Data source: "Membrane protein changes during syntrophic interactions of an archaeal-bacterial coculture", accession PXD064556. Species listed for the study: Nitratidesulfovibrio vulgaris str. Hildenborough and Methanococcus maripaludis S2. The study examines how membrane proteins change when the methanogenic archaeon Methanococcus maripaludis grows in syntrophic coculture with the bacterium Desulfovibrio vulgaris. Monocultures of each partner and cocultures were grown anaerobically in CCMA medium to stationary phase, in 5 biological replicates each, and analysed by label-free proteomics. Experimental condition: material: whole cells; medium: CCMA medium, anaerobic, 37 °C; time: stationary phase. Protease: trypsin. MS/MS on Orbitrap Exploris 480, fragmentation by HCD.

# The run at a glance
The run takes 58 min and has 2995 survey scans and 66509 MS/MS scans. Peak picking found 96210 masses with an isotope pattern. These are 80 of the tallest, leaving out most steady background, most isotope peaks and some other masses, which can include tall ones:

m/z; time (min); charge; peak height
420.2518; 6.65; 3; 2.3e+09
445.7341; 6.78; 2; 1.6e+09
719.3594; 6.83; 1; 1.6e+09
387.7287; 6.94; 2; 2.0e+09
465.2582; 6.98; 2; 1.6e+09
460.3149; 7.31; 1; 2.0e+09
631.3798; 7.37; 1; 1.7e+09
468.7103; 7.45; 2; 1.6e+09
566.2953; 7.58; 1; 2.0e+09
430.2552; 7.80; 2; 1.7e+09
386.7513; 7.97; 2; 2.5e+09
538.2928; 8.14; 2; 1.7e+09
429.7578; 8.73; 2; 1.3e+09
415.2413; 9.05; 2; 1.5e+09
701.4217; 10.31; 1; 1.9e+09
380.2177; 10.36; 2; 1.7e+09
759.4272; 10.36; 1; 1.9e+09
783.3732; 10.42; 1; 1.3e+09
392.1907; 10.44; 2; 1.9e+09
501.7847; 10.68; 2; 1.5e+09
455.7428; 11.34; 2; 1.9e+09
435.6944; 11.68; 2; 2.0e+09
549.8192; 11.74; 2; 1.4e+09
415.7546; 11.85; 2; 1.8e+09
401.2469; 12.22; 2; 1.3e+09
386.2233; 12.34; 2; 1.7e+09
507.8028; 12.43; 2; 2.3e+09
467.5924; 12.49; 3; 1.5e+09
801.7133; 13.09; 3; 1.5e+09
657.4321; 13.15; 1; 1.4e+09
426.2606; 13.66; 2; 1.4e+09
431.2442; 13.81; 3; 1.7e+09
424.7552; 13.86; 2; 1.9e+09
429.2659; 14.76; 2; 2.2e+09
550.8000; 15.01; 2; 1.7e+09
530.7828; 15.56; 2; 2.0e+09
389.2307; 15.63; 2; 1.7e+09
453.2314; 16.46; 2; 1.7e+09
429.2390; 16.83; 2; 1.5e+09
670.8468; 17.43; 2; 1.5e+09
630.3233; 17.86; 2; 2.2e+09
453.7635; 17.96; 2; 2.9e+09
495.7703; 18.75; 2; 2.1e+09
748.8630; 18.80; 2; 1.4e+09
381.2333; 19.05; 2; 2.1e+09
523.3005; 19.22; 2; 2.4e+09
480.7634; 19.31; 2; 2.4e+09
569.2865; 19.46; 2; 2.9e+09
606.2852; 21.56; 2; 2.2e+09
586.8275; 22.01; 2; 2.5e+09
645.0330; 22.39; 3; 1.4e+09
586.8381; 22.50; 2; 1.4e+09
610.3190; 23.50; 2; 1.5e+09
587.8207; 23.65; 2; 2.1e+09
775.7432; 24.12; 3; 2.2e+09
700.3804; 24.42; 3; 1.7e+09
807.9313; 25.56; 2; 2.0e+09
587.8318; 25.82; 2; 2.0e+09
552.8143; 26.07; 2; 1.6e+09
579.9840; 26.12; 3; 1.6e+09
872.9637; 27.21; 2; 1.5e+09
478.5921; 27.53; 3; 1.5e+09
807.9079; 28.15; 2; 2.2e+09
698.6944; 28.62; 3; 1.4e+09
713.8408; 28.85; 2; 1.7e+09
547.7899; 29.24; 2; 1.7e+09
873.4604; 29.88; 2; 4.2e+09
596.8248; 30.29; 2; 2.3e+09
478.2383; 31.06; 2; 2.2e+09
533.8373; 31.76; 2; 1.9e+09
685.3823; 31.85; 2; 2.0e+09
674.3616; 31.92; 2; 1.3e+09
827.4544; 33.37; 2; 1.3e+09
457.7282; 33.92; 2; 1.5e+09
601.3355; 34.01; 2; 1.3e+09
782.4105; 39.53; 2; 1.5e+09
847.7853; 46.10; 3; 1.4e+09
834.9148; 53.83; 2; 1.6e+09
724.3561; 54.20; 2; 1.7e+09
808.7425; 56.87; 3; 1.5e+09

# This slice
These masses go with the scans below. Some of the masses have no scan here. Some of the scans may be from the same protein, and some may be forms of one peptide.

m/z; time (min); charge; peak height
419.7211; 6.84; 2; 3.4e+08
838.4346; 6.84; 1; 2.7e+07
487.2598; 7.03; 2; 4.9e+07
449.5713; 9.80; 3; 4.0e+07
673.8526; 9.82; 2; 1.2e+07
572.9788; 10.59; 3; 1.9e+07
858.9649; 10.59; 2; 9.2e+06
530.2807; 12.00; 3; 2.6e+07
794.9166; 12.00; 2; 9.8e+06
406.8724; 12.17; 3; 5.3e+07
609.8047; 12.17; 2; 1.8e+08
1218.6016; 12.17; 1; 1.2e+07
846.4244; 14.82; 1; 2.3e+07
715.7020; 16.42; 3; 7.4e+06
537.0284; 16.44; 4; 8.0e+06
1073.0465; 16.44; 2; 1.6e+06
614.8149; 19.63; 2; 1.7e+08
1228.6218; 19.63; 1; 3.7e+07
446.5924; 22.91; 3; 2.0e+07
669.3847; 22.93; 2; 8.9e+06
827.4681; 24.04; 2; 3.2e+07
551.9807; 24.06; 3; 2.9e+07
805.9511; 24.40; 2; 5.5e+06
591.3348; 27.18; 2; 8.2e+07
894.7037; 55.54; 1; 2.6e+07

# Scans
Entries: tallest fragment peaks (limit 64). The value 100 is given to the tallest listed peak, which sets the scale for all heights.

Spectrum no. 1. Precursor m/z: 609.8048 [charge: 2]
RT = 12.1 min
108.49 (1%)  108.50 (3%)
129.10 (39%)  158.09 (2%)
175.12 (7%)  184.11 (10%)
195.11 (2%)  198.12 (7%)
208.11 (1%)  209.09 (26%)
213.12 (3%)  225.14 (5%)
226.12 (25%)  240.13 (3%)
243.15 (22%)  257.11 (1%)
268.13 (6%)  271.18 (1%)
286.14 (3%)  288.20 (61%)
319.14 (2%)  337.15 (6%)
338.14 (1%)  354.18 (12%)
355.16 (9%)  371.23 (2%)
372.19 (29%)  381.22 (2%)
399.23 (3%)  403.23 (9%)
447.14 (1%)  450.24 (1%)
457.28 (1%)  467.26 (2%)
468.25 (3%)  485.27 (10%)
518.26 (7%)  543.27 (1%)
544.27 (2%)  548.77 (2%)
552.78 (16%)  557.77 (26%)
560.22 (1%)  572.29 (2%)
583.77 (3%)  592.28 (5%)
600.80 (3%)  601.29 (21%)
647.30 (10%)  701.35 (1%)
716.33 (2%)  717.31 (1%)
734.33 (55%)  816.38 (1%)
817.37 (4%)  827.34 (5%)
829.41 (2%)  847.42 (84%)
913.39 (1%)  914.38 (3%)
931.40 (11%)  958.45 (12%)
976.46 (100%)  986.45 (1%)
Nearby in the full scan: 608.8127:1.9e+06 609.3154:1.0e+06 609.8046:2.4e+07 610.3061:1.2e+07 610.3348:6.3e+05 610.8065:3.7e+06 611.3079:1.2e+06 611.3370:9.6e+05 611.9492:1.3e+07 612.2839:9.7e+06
Ions assigned:
y1-NH3 158.09
y1 175.12
b2-H2O 225.14
b2-NH3 226.12
b2 243.15
y2-NH3 271.18
y2 288.20
b3-H2O 354.18
b3-NH3 355.16
int KEL 371.23
b3 372.19
y3 403.23
int SEDD 447.14
a4 457.28
b4-H2O 467.26
b4-NH3 468.25
b4 485.27
y4 518.26
y9-NH3(2+) 544.27
y9(2+) 552.78
prec-H2O(2+) 600.80
prec-NH3(2+) 601.29
y5 647.30
b6 701.35
y6-H2O 716.33
y6-NH3 717.31
y6 734.33
b7 816.38
y7-H2O 829.41
y7 847.42
b8-H2O 913.39
b8-NH3 914.38
b8 931.40
y8-H2O 958.45
y8 976.46
What it could be:
  NKELSEDDLR - 0.99

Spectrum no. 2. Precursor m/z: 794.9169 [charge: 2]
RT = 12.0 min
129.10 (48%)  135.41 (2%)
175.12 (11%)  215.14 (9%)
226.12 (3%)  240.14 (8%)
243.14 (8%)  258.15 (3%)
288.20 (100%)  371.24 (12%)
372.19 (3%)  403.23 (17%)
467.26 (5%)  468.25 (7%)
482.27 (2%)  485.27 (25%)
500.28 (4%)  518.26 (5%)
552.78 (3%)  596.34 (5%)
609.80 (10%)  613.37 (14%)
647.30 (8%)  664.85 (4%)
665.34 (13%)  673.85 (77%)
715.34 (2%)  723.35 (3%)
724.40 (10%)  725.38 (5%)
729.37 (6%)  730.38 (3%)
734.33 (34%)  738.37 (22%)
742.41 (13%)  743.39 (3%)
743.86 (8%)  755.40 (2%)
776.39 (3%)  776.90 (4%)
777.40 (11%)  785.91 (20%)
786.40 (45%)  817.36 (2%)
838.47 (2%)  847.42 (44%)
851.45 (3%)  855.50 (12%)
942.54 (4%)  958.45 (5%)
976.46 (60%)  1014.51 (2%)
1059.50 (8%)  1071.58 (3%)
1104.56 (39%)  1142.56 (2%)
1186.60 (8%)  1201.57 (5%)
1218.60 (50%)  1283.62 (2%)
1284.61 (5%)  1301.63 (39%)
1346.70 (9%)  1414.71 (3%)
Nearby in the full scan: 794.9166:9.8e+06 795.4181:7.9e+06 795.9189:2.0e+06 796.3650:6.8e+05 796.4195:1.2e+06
Against scan 1, this peptide measures about 370.22 Da heavier. The peaks in common include that scan's y2, y3, y4, y5, y6, y7, y8 and y9(2+). Moved by the same mass: scan 1's b2 to 613.37 (b5 here), b3 to 742.41 (b6 here), b4 to 855.50 (b7 here), b6 to 1071.58 (b9 here), b7 to 1186.60 (b10 here).
Ions assigned:
y1 175.12
a2 215.14
int EK-H2O 240.14
int EK 258.15
y2 288.20
int EKN 372.19
y3 403.23
b4-H2O 467.26
b4-NH3 468.25
b4 485.27
int EKNK 500.28
y4 518.26
y9(2+) 552.78
b5-NH3 596.34
y10(2+) 609.80
b5 613.37
y5 647.30
y11-H2O(2+) 664.85
y11-NH3(2+) 665.34
y11(2+) 673.85
b6-H2O 724.40
b6-NH3 725.38
y12-H2O(2+) 729.37
y6 734.33
y12(2+) 738.37
b6 742.41
prec-H2O(2+) 785.91
prec-NH3(2+) 786.40
b7-NH3 838.47
y7 847.42
b7 855.50
b8 942.54
y8-H2O 958.45
y8 976.46
b9 1071.58
y9 1104.56
b10 1186.60
y10-NH3 1201.57
y10 1218.60
b11-H2O 1283.62
b11-NH3 1284.61
b11 1301.63
y11 1346.70
b12 1414.71
What it could be:
  LEKNKELSEDDLR - 0.99

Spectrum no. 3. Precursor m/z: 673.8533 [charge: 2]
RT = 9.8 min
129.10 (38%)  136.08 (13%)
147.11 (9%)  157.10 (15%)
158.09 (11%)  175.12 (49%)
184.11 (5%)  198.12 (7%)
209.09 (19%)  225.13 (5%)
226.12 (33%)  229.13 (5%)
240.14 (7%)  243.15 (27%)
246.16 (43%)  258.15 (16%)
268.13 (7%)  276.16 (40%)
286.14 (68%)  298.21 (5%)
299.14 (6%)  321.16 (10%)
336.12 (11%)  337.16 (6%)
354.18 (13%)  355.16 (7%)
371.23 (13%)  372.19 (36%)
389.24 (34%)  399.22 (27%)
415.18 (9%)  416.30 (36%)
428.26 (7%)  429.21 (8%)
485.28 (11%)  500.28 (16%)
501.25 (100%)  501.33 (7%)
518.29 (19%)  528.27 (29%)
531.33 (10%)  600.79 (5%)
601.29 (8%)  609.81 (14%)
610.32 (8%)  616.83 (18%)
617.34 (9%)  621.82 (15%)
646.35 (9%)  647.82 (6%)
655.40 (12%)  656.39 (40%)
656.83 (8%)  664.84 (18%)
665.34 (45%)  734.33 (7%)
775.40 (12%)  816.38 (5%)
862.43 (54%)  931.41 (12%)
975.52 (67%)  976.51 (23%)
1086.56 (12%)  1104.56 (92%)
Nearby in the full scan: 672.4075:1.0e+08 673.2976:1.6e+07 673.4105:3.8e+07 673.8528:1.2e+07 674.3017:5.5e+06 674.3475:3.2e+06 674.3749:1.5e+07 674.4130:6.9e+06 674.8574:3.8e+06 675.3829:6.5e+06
Compared with scan 1, the neutral mass is about 128.10 Da heavier. Shared peaks include scan 1's b2, b3, b4, b7 and b8. Moved by the same mass: scan 1's y2 to 416.30 (y3 here), y3 to 531.33 (y4 here), y4 to 646.35 (y5 here), y5 to 775.40 (y6 here), y6 to 862.43 (y7 here).
Ions assigned:
y1-H2O 129.10
y1 147.11
b2-H2O 225.13
b2-NH3 226.12
int KE-H2O 240.14
b2 243.15
int KE 258.15
b3-H2O 354.18
b3-NH3 355.16
int KEL 371.23
b3 372.19
y3 416.30
b4 485.28
y4 531.33
b10(2+) 600.79
y10(2+) 616.83
y5 646.35
prec-H2O(2+) 664.84
prec-NH3(2+) 665.34
y6 775.40
b7 816.38
y7 862.43
b8 931.41
y8 975.52
y9-H2O 1086.56
y9 1104.56
What it could be:
  NKELSEDDLRK - 0.99

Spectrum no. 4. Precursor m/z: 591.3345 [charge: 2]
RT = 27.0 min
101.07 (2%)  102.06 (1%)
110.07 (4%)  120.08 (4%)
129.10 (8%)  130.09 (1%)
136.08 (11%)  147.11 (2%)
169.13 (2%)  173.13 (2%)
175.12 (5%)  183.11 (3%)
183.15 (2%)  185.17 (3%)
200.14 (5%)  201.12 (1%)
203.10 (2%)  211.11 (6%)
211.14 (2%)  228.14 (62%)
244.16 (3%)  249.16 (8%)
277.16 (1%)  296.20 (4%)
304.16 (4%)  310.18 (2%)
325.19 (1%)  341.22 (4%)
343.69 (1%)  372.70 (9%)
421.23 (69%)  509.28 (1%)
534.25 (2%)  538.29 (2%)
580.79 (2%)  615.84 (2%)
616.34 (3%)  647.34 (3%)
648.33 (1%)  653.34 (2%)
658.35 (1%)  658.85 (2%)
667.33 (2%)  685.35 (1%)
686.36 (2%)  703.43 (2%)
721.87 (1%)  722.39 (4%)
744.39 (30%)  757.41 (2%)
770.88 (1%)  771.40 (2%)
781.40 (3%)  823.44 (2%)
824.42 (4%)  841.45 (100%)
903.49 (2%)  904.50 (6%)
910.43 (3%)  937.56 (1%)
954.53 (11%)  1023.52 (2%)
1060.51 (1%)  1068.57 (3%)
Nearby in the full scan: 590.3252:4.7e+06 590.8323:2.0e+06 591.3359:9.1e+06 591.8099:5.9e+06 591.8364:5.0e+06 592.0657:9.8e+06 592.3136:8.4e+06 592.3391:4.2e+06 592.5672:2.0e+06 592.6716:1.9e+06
Ions assigned:
Imm-E 102.06
y1 175.12
int IP-CO 183.15
a2 200.14
b2-NH3 211.11
int IP 211.14
b2 228.14
y2 304.16
int NIP 325.19
b3 341.22
y6(2+) 372.70
y7(2+) 421.23
y4 534.25
int PPLTE 538.29
y5 647.34
int PPLTEE 667.33
y6 744.39
y7-H2O 823.44
y7-NH3 824.42
y7 841.45
y8 954.53
y9 1068.57
What it could be:
  INIPPLTEER - 0.99

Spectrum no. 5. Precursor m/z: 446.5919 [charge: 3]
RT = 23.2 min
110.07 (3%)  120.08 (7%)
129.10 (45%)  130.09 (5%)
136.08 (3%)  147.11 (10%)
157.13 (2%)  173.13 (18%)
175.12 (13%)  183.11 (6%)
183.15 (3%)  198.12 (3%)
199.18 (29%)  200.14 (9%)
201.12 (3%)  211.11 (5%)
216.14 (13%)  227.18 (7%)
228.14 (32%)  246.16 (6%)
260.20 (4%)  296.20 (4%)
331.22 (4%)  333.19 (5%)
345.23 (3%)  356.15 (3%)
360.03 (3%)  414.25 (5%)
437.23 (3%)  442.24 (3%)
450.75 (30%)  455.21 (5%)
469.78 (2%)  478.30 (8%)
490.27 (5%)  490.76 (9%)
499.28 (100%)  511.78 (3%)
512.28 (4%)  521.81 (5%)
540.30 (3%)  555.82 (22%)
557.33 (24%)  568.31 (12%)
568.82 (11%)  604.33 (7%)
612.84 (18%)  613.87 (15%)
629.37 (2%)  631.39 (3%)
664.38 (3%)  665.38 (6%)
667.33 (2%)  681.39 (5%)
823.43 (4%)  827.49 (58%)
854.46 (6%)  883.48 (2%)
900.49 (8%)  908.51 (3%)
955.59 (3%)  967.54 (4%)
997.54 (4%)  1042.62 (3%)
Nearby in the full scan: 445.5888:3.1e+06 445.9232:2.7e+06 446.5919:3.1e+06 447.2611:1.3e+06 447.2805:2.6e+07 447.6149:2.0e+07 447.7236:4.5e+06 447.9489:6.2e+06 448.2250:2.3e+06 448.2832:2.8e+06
Relative to scan 4, this peptide measures about 156.10 Da heavier. The peaks in common include scan 4's b2 and y1. Shifted by that mass, divided by the ion's charge: that scan's y6 to 900.49 (y7 here), y6(2+) to 450.75 (y7(2+) here), y7 to 997.54 (y8 here), y7(2+) to 499.28 (y8(2+) here).
Ions assigned:
y1 175.12
a2 200.14
b2-NH3 211.11
b2 228.14
y2 331.22
y8(3+) 333.19
y7-NH3(2+) 442.24
y7(2+) 450.75
y8-H2O(2+) 490.27
y8-NH3(2+) 490.76
y8(2+) 499.28
y9(2+) 555.82
y10-NH3(2+) 604.33
y10(2+) 612.84
b6-NH3 631.39
int PPLTEE 667.33
y7-NH3 883.48
y7 900.49
y8 997.54
What it could be:
  INIPPLTEERR - 0.99
Another precursor seems to contribute: LLASKPEEVLLK [z=3] - y1 147.11, b2 227.18, y2 260.20, y7 827.49, y8 955.59, b9 967.54, y9 1042.62

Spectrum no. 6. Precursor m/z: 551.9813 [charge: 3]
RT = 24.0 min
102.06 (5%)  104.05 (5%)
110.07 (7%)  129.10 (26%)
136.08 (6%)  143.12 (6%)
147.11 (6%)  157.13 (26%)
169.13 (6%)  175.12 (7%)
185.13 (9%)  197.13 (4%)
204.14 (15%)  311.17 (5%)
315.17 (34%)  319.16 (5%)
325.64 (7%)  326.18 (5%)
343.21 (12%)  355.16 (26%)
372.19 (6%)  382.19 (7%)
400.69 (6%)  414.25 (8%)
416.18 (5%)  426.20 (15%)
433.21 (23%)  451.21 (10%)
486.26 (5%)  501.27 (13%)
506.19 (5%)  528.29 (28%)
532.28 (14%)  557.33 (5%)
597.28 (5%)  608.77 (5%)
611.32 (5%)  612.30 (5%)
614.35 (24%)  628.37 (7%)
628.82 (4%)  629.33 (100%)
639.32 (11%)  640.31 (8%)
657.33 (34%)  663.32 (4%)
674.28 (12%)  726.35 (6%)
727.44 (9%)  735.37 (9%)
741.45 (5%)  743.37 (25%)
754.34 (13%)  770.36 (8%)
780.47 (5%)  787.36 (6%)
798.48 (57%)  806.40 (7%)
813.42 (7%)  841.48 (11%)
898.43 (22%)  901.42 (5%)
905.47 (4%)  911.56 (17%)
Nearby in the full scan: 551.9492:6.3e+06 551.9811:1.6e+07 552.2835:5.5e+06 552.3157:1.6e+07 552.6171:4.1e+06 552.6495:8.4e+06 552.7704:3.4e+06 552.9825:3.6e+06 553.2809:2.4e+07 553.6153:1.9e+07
Ions assigned:
y1-H2O 129.10
y1 147.11
a2 157.13
int PV-CO 169.13
b2 185.13
int PV 197.13
y2 204.14
int NPV 311.17
y6(2+) 315.17
y3 319.16
y7(2+) 372.19
y4-NH3 416.18
int PVND 426.20
y4 433.21
y5 532.28
y6-H2O 611.32
y6-NH3 612.30
b6 628.37
y6 629.33
b7 741.45
y7 743.37
b8-H2O 780.47
b8 798.48
b9 911.56
What it could be:
  AILKSDLGLNPVNDGK - 0.99
Another precursor seems to contribute: MLHLSGMAGVENAPAR [z=3] - y1 175.12, y3 343.21, b3 382.19, y4 414.25, y5 528.29, y6 657.33, y8 813.42, b9 898.43

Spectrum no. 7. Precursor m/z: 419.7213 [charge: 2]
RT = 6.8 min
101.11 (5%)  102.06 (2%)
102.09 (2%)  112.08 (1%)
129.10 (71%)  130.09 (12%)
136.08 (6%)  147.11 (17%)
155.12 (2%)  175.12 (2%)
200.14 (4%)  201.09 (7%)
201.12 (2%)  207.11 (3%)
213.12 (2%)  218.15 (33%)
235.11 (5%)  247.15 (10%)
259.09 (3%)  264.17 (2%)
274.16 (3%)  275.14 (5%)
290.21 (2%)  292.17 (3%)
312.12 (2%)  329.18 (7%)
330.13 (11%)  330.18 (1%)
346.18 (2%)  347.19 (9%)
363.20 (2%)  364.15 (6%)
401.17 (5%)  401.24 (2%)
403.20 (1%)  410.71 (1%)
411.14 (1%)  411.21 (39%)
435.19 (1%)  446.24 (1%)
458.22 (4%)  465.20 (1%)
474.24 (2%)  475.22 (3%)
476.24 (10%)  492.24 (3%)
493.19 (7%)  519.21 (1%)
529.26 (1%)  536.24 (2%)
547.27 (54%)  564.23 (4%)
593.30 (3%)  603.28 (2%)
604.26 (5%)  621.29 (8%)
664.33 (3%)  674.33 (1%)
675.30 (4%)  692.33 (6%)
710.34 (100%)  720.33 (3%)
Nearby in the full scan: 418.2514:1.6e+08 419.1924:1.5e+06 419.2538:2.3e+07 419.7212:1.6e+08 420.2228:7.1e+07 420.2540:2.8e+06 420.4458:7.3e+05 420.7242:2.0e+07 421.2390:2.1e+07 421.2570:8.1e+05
Ions assigned:
a1 101.11
Imm-E 102.06
y1-H2O 129.10
y1-NH3 130.09
Imm-Y 136.08
y1 147.11
y2-H2O 200.14
int AE 201.09
y2-NH3 201.12
int YA-CO 207.11
y2 218.15
int YA 235.11
int EE 259.09
a2 264.17
b2-H2O 274.16
b2-NH3 275.14
b2 292.17
int AEE-H2O 312.12
y3-H2O 329.18
int AEE 330.13
b3-NH3 346.18
y3 347.19
b3 363.20
int YAE 364.15
int AEEA 401.17
prec-H2O(2+) 410.71
prec-NH3(2+) 411.21
y4-H2O 458.22
b4-H2O 474.24
b4-NH3 475.22
y4 476.24
b4 492.24
int YAEE 493.19
y5-H2O 529.26
y5 547.27
a5 593.30
b5-H2O 603.28
b5-NH3 604.26
b5 621.29
a6 664.33
b6-NH3 675.30
b6 692.33
y6 710.34
What it could be:
  KYAEEAK - 0.99

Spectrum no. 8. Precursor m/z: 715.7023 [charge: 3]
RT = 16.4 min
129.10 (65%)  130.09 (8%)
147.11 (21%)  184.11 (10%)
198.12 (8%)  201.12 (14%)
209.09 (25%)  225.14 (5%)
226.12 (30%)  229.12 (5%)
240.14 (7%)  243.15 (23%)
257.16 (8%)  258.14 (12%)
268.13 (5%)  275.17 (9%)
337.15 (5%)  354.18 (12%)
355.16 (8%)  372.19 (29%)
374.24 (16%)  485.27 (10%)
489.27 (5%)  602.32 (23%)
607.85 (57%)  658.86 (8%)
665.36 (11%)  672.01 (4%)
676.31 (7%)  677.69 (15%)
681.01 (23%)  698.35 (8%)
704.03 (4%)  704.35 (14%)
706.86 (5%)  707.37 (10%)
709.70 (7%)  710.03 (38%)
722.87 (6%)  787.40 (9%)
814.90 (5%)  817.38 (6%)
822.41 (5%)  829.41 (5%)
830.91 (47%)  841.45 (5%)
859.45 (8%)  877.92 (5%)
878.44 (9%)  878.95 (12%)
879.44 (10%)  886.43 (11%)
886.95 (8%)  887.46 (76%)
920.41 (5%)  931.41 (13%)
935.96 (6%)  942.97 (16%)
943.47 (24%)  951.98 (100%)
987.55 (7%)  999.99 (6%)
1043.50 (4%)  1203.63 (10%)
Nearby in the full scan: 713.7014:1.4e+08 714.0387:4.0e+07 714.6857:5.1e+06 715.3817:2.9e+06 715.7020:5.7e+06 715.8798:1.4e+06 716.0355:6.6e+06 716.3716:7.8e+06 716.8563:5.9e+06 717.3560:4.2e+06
Compared with scan 3, the neutral mass is about 798.39 Da heavier. Recurring here: that scan's b2, b3, b4, b8 and y1. Moved by the same mass, divided by the ion's charge: scan 3's b10(2+) to 999.99 (b17(2+) here).
Ions assigned:
y1-H2O 129.10
y1-NH3 130.09
y1 147.11
int LS 201.12
b2-H2O 225.14
b2-NH3 226.12
b2 243.15
y2-H2O 257.16
y2-NH3 258.14
y2 275.17
b3-H2O 354.18
b3-NH3 355.16
b3 372.19
y3 374.24
b4 485.27
y4 489.27
y10(2+) 607.85
y11(2+) 665.36
y17(3+) 677.69
prec-H2O(3+) 709.70
prec-NH3(3+) 710.03
y12(2+) 722.87
y13(2+) 787.40
y14(2+) 830.91
b15-NH3(2+) 877.92
y15-NH3(2+) 878.95
b15(2+) 886.43
y15(2+) 887.46
b8 931.41
b16(2+) 935.96
y16-H2O(2+) 942.97
y16-NH3(2+) 943.47
y16(2+) 951.98
b17(2+) 999.99
What it could be:
  NKELSEDDLRKAQEDVQK - 0.99
Another precursor seems to contribute: DISEKENLNLEK [z=2] - b2 229.12, y7 859.45, y8 987.55, b9 1043.50, y10 1203.63

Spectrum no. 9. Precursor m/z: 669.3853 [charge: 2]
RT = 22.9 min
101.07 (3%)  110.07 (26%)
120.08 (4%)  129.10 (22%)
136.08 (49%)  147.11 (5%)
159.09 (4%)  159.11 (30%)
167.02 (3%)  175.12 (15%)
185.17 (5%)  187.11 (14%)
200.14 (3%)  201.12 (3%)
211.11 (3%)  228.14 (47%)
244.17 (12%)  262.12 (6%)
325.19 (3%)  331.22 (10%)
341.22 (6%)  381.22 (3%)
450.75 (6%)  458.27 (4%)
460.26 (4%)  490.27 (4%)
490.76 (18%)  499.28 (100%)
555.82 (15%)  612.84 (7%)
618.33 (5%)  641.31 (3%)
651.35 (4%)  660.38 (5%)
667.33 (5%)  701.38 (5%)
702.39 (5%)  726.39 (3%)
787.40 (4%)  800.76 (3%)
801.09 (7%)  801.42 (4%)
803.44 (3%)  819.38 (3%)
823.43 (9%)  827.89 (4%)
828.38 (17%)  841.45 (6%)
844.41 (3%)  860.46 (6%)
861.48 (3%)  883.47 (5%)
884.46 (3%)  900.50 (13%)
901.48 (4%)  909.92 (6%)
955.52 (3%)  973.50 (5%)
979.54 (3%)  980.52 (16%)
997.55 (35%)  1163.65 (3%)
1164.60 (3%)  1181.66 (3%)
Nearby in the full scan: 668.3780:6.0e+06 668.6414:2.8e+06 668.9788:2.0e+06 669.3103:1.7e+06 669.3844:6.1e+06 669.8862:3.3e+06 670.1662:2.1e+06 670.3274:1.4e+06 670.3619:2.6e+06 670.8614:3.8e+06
The same neutral mass as scan 5, at another charge and at about the same time. The peaks in common include scan 5's y1, y2, y7, y7(2+), y8, y8(2+), y9(2+) and y10(2+).
Ions assigned:
y1 175.12
a2 200.14
b2-NH3 211.11
b2 228.14
int NIP 325.19
y2 331.22
b3 341.22
y7(2+) 450.75
y3 460.26
y8-H2O(2+) 490.27
y8-NH3(2+) 490.76
y8(2+) 499.28
y9(2+) 555.82
y10(2+) 612.84
prec-H2O(2+) 660.38
int PPLTEE 667.33
int PLTEER 726.39
y6 803.44
b8-NH3 861.48
y7-NH3 883.47
y7 900.50
y8-H2O 979.54
y8-NH3 980.52
y8 997.55
b10 1163.65
What it could be:
  INIPPLTEERR - 0.99

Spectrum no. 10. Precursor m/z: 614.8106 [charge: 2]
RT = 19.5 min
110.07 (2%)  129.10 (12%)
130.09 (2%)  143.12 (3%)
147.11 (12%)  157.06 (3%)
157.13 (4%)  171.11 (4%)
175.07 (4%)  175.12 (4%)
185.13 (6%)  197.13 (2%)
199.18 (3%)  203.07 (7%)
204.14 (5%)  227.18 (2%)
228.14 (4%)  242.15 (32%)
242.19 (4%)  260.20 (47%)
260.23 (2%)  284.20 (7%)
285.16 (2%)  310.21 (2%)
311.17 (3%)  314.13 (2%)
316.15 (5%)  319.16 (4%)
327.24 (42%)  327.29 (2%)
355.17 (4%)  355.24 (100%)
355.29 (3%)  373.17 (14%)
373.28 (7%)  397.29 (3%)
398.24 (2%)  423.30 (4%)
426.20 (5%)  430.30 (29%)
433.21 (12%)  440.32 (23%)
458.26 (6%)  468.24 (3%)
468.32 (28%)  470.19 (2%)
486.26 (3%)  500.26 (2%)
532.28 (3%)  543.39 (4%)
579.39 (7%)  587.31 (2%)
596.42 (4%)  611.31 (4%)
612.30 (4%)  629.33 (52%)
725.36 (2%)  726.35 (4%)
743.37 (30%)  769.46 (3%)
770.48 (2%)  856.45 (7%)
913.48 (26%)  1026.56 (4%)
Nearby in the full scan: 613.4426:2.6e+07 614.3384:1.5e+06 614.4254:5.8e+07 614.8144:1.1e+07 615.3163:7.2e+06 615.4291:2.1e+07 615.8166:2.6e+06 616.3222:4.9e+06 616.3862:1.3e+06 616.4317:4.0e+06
Relative to scan 6, this peptide measures about 425.32 Da lighter. Recurring here: that scan's y1, y2, y3, y4, y5, y6 and y7. Shifted by that mass: that scan's b9 to 486.26 (b5 here).
Ions assigned:
y1-H2O 129.10
y1-NH3 130.09
y1 147.11
a2 175.07
b2 203.07
y2 204.14
int LGL 284.20
int GLN 285.16
int NPV 311.17
b3 316.15
y3 319.16
b4 373.17
int LGLN 398.24
int PVND 426.20
y4 433.21
a5 458.26
b5 486.26
y5 532.28
y6-NH3 612.30
y6 629.33
y7-H2O 725.36
y7-NH3 726.35
y7 743.37
y8 856.45
y9 913.48
y10 1026.56
What it could be:
  SDLGLNPVNDGK - 0.90

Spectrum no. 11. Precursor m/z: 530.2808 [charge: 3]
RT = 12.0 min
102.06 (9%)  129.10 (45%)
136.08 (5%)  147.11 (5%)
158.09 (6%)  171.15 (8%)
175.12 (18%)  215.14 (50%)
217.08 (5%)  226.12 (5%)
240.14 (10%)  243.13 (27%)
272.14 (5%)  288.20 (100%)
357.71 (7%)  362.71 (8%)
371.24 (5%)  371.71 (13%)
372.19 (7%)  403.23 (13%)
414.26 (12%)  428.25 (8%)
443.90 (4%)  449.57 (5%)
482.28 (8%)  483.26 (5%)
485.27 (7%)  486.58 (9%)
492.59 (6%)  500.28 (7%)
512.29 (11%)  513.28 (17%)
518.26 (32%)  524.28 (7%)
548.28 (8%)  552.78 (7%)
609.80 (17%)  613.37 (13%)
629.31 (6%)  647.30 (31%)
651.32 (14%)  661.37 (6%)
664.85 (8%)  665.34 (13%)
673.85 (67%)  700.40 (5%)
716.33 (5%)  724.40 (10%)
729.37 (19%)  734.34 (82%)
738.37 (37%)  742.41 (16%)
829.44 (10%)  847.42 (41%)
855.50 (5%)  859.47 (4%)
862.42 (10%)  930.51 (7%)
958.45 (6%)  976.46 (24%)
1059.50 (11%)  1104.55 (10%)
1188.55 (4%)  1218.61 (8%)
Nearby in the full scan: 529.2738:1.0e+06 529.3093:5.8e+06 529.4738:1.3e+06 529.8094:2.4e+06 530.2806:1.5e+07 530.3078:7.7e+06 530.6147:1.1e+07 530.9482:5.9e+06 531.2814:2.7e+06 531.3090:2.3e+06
The same neutral mass as scan 2, at another charge and at about the same time. The peaks in common include scan 2's y7, y8, y9, y9(2+), y10, y10(2+), y11(2+) and y12(2+).
Ions assigned:
Imm-E 102.06
y1-NH3 158.09
y1 175.12
a2 215.14
int SE 217.08
b2 243.13
y2 288.20
b6-H2O(2+) 362.71
int KNK 371.24
b6(2+) 371.71
int EKN 372.19
y3 403.23
b7(2+) 428.25
y11(3+) 449.57
b4 485.27
y12(3+) 492.59
int EKNK 500.28
y4 518.26
prec-H2O(3+) 524.28
y9(2+) 552.78
y10(2+) 609.80
b5 613.37
y5 647.30
b11(2+) 651.32
y11-H2O(2+) 664.85
y11-NH3(2+) 665.34
y11(2+) 673.85
y6-H2O 716.33
b6-H2O 724.40
y12-H2O(2+) 729.37
y6 734.34
y12(2+) 738.37
b6 742.41
y7 847.42
b7 855.50
y8-H2O 958.45
y8 976.46
y9 1104.55
y10 1218.61
What it could be:
  LEKNKELSEDDLR - 0.99

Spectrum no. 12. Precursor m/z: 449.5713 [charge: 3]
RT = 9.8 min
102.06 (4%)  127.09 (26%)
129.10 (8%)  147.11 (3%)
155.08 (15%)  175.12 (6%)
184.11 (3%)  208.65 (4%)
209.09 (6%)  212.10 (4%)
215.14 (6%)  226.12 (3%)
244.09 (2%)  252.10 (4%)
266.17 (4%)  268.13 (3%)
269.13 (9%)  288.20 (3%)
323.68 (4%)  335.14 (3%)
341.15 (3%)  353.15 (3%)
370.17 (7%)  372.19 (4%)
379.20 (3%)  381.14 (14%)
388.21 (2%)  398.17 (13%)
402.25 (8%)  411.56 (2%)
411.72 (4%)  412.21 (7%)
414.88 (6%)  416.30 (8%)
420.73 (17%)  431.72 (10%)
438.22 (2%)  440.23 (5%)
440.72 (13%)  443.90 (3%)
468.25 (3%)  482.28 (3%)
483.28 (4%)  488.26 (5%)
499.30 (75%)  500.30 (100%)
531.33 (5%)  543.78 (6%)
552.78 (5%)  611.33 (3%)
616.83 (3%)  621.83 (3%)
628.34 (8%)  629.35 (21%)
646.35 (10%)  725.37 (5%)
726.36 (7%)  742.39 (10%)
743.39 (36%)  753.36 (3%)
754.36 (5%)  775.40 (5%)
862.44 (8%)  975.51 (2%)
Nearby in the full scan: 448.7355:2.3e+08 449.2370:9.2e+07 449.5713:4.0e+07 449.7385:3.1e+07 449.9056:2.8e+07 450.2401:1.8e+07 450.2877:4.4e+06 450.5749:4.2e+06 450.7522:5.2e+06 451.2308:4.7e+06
The same neutral mass as scan 3, at another charge and at about the same time. Shared peaks include scan 3's y1, y3, y4, y5, y6, y7, y8 and y10(2+).
Ions assigned:
Imm-E 102.06
y1-H2O 129.10
y1 147.11
y3(2+) 208.65
b2-NH3 226.12
y4(2+) 266.17
y5(2+) 323.68
b3 372.19
y6-H2O(2+) 379.20
y6(2+) 388.21
y10(3+) 411.56
y3 416.30
y7(2+) 431.72
prec-NH3(3+) 443.90
b4-NH3 468.25
y8(2+) 488.26
y4 531.33
y9-H2O(2+) 543.78
y9(2+) 552.78
y10(2+) 616.83
y5-H2O 628.34
y5 646.35
y6 775.40
y7 862.44
y8 975.51
What it could be:
  NKELSEDDLRK - 0.99
Another precursor seems to contribute: GPNEPGGIR [z=2] - b2 155.08, y1 175.12, b3 269.13, y2 288.20, b4 398.17, y4 402.25, y5 499.30, y7 742.39

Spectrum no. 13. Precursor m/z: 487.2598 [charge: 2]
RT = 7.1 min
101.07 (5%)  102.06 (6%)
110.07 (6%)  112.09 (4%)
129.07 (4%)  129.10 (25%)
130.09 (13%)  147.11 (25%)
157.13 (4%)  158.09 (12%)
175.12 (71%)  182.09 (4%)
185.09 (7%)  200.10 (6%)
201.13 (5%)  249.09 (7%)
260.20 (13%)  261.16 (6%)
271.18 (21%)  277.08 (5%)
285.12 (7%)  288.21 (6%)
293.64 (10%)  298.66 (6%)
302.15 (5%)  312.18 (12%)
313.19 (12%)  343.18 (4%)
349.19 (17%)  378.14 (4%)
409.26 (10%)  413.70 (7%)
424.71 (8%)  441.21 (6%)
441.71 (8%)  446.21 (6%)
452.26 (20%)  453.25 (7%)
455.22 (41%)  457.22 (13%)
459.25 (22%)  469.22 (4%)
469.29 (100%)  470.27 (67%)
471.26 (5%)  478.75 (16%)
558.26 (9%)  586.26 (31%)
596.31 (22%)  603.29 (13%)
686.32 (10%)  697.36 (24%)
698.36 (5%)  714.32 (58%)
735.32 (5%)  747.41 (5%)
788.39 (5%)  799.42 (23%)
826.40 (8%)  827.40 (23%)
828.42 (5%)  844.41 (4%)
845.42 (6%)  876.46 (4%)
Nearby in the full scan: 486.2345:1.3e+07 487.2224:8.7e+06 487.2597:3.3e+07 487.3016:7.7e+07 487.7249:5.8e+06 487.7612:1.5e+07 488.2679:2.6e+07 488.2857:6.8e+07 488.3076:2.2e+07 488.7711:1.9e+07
Ions assigned:
Imm-Q 101.07
Imm-E 102.06
Imm-R-NH3 112.09
y1-H2O 129.10
y1-NH3 130.09
y1 147.11
y2 260.20
b5-NH3(2+) 285.12
b5(2+) 293.64
b3 343.18
b4 457.22
prec-NH3(2+) 478.75
a5 558.26
b5 586.26
a6 686.32
b6 714.32
b7 827.40
What it could be:
  RDANEQLK - 0.95

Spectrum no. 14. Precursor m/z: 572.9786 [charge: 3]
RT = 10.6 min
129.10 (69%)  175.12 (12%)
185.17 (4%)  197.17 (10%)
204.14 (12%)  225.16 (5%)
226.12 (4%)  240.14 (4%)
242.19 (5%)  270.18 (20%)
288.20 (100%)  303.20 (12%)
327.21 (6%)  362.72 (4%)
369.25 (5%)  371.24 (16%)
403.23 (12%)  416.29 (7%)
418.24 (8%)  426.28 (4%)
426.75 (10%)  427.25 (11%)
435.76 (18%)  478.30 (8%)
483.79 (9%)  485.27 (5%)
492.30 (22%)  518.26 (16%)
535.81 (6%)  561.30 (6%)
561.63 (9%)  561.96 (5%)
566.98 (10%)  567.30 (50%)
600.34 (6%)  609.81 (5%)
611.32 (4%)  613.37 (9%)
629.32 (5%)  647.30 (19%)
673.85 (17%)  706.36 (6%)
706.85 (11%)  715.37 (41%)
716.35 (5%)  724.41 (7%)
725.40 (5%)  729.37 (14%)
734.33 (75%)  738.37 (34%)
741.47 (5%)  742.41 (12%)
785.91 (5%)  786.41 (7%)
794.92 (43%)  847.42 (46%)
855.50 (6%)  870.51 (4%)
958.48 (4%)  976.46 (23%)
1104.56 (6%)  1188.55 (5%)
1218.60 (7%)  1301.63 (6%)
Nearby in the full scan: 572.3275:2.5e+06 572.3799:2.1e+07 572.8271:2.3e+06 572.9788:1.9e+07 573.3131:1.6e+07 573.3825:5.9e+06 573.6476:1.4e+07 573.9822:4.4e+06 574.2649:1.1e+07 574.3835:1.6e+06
Against scan 11, the neutral mass is about 128.09 Da heavier. Recurring here: scan 11's y6, y7, y8, y9, y10, y10(2+), y11(2+) and y12(2+). Shifted by that mass, divided by the ion's charge: that scan's b2 to 371.24 (b3 here), b4 to 613.37 (b5 here), b6 to 870.51 (b7 here), b6(2+) to 435.76 (b7(2+) here), b7(2+) to 492.30 (b8(2+) here).
Ions assigned:
y1 175.12
b2-NH3 225.16
b2 242.19
y2 288.20
b6-NH3(2+) 362.72
b3 371.24
y3 403.23
b7-H2O(2+) 426.75
b7-NH3(2+) 427.25
b7(2+) 435.76
b8-NH3(2+) 483.79
int LEKN 485.27
b8(2+) 492.30
y4 518.26
b9(2+) 535.81
prec-H2O(3+) 566.98
prec-NH3(3+) 567.30
b10(2+) 600.34
y10(2+) 609.81
b5 613.37
y5 647.30
y11(2+) 673.85
b12-H2O(2+) 706.36
b12-NH3(2+) 706.85
b12(2+) 715.37
y12-H2O(2+) 729.37
y6 734.33
y12(2+) 738.37
y13-H2O(2+) 785.91
y13-NH3(2+) 786.41
y13(2+) 794.92
y7 847.42
b7 870.51
y8 976.46
y9 1104.56
y10 1218.60
What it could be:
  KLEKNKELSEDDLR - 0.99

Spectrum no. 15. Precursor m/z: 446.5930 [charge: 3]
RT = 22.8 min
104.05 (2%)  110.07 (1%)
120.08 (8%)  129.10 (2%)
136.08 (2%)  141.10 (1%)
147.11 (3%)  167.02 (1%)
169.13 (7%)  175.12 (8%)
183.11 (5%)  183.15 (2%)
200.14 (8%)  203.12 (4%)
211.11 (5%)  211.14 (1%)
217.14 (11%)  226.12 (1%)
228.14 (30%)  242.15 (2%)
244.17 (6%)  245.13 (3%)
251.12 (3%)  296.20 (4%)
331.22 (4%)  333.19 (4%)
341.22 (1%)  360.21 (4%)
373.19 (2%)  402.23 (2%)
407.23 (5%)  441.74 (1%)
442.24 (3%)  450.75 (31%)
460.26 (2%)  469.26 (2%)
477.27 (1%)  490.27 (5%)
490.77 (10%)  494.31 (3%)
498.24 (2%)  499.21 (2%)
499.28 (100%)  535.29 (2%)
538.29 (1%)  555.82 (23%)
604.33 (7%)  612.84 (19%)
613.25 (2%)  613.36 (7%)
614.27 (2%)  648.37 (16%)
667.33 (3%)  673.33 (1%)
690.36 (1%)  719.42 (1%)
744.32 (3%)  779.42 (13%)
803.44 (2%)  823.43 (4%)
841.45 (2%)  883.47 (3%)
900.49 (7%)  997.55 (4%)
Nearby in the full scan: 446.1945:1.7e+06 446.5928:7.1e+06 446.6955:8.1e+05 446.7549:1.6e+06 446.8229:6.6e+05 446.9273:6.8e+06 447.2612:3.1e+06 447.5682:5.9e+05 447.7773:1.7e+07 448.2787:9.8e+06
Same neutral mass as scan 9, at another charge and at about the same time. Shared peaks include scan 9's y3, y6, y7, y7(2+), y8, y8(2+), y9(2+) and y10(2+).
Ions assigned:
y1 175.12
int IP-CO 183.15
a2 200.14
b2-NH3 211.11
int IP 211.14
b2 228.14
y2 331.22
y8(3+) 333.19
b3 341.22
y6(2+) 402.23
y7-H2O(2+) 441.74
y7-NH3(2+) 442.24
y7(2+) 450.75
y3 460.26
y8-H2O(2+) 490.27
y8-NH3(2+) 490.77
y8(2+) 499.28
int PPLTE 538.29
y9(2+) 555.82
y10-NH3(2+) 604.33
y10(2+) 612.84
int PPLTEE 667.33
y5-NH3 673.33
y5 690.36
y6 803.44
y7-NH3 883.47
y7 900.49
y8 997.55
What it could be:
  INIPPLTEERR - 0.99
Another precursor seems to contribute: IMLQYPK [z=2] - y1 147.11, y2 244.17, b2 245.13, y3 407.23, y4 535.29, y5 648.37, y6 779.42

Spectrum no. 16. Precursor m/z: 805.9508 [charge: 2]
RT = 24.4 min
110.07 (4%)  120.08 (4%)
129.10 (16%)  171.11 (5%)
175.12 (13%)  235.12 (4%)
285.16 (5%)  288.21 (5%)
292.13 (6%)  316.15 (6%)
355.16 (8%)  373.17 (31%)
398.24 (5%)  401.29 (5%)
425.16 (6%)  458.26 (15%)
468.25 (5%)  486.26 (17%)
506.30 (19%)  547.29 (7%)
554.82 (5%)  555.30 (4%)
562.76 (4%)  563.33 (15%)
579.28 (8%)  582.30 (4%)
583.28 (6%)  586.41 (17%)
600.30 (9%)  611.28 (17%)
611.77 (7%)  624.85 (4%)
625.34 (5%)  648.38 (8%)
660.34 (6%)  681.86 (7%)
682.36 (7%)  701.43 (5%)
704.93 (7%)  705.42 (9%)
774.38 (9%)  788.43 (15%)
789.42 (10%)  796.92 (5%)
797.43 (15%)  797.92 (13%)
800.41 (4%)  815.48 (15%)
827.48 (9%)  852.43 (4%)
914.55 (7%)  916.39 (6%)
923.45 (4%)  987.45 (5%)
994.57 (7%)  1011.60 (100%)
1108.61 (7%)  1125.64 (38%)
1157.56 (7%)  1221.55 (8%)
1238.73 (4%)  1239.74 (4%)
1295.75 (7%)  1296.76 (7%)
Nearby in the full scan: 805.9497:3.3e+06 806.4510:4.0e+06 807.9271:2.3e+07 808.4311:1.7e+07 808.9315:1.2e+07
Relative to scan 10, this peptide measures about 382.28 Da heavier. Shared peaks include scan 10's b3, b4 and b5. Shifted by that mass: that scan's y2 to 586.41 (y5 here), y3 to 701.43 (y6 here), y4 to 815.48 (y7 here), y5 to 914.55 (y8 here), y6 to 1011.60 (y9 here).
Ions assigned:
int LG 171.11
y1 175.12
int GLN 285.16
y2 288.21
b3 316.15
b4-H2O 355.16
b4 373.17
int LGLN 398.24
y3 401.29
a5 458.26
b5-H2O 468.25
b5 486.26
y9(2+) 506.30
y10(2+) 563.33
b6-H2O 582.30
b6-NH3 583.28
y5 586.41
b6 600.30
y12(2+) 648.38
y6 701.43
y13(2+) 704.93
y13(2+)+i 705.42
prec-NH3(2+) 797.43
y7 815.48
y8 914.55
y9-NH3 994.57
y9 1011.60
y10-NH3 1108.61
y10 1125.64
y11 1238.73
y12 1295.75
What it could be:
  SDLGLNPVNDGKIIR - 0.99

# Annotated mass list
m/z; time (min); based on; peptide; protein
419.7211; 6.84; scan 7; KYAEEAK; frr
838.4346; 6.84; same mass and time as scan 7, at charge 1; KYAEEAK; frr
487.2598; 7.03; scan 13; RDANEQLK; frr
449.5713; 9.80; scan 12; NKELSEDDLRK; frr
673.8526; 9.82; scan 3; NKELSEDDLRK; frr
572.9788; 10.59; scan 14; KLEKNKELSEDDLR; frr
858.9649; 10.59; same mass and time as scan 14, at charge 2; KLEKNKELSEDDLR; frr
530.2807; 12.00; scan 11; LEKNKELSEDDLR; frr
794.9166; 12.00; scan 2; LEKNKELSEDDLR; frr
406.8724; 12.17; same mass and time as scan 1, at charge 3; NKELSEDDLR; frr
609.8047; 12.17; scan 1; NKELSEDDLR; frr
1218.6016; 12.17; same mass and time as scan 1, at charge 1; NKELSEDDLR; frr
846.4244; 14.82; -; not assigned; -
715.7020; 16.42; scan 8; NKELSEDDLRKAQEDVQK; frr
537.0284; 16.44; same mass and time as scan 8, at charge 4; NKELSEDDLRKAQEDVQK; frr
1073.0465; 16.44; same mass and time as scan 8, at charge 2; NKELSEDDLRKAQEDVQK; frr
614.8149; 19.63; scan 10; SDLGLNPVNDGK; frr
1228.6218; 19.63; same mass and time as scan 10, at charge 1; SDLGLNPVNDGK; frr
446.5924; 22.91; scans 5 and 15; INIPPLTEERR; frr
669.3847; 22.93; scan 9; INIPPLTEERR; frr
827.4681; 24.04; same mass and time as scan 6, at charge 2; AILKSDLGLNPVNDGK; frr
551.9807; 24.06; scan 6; AILKSDLGLNPVNDGK; frr
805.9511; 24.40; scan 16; SDLGLNPVNDGKIIR; frr
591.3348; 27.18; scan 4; INIPPLTEER; frr
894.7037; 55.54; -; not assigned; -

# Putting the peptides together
- Scans 1, 2, 3, 4, 5, 6, 7, 8, 9, 10, 11, 12, 13, 14, 15 and 16: 12 peptides of Ribosome-recycling factor (frr, Q72DQ9, Nitratidesulfovibrio vulgaris). These scans cover residues 82-111, 120-126 and 134-163 of its 186 residues.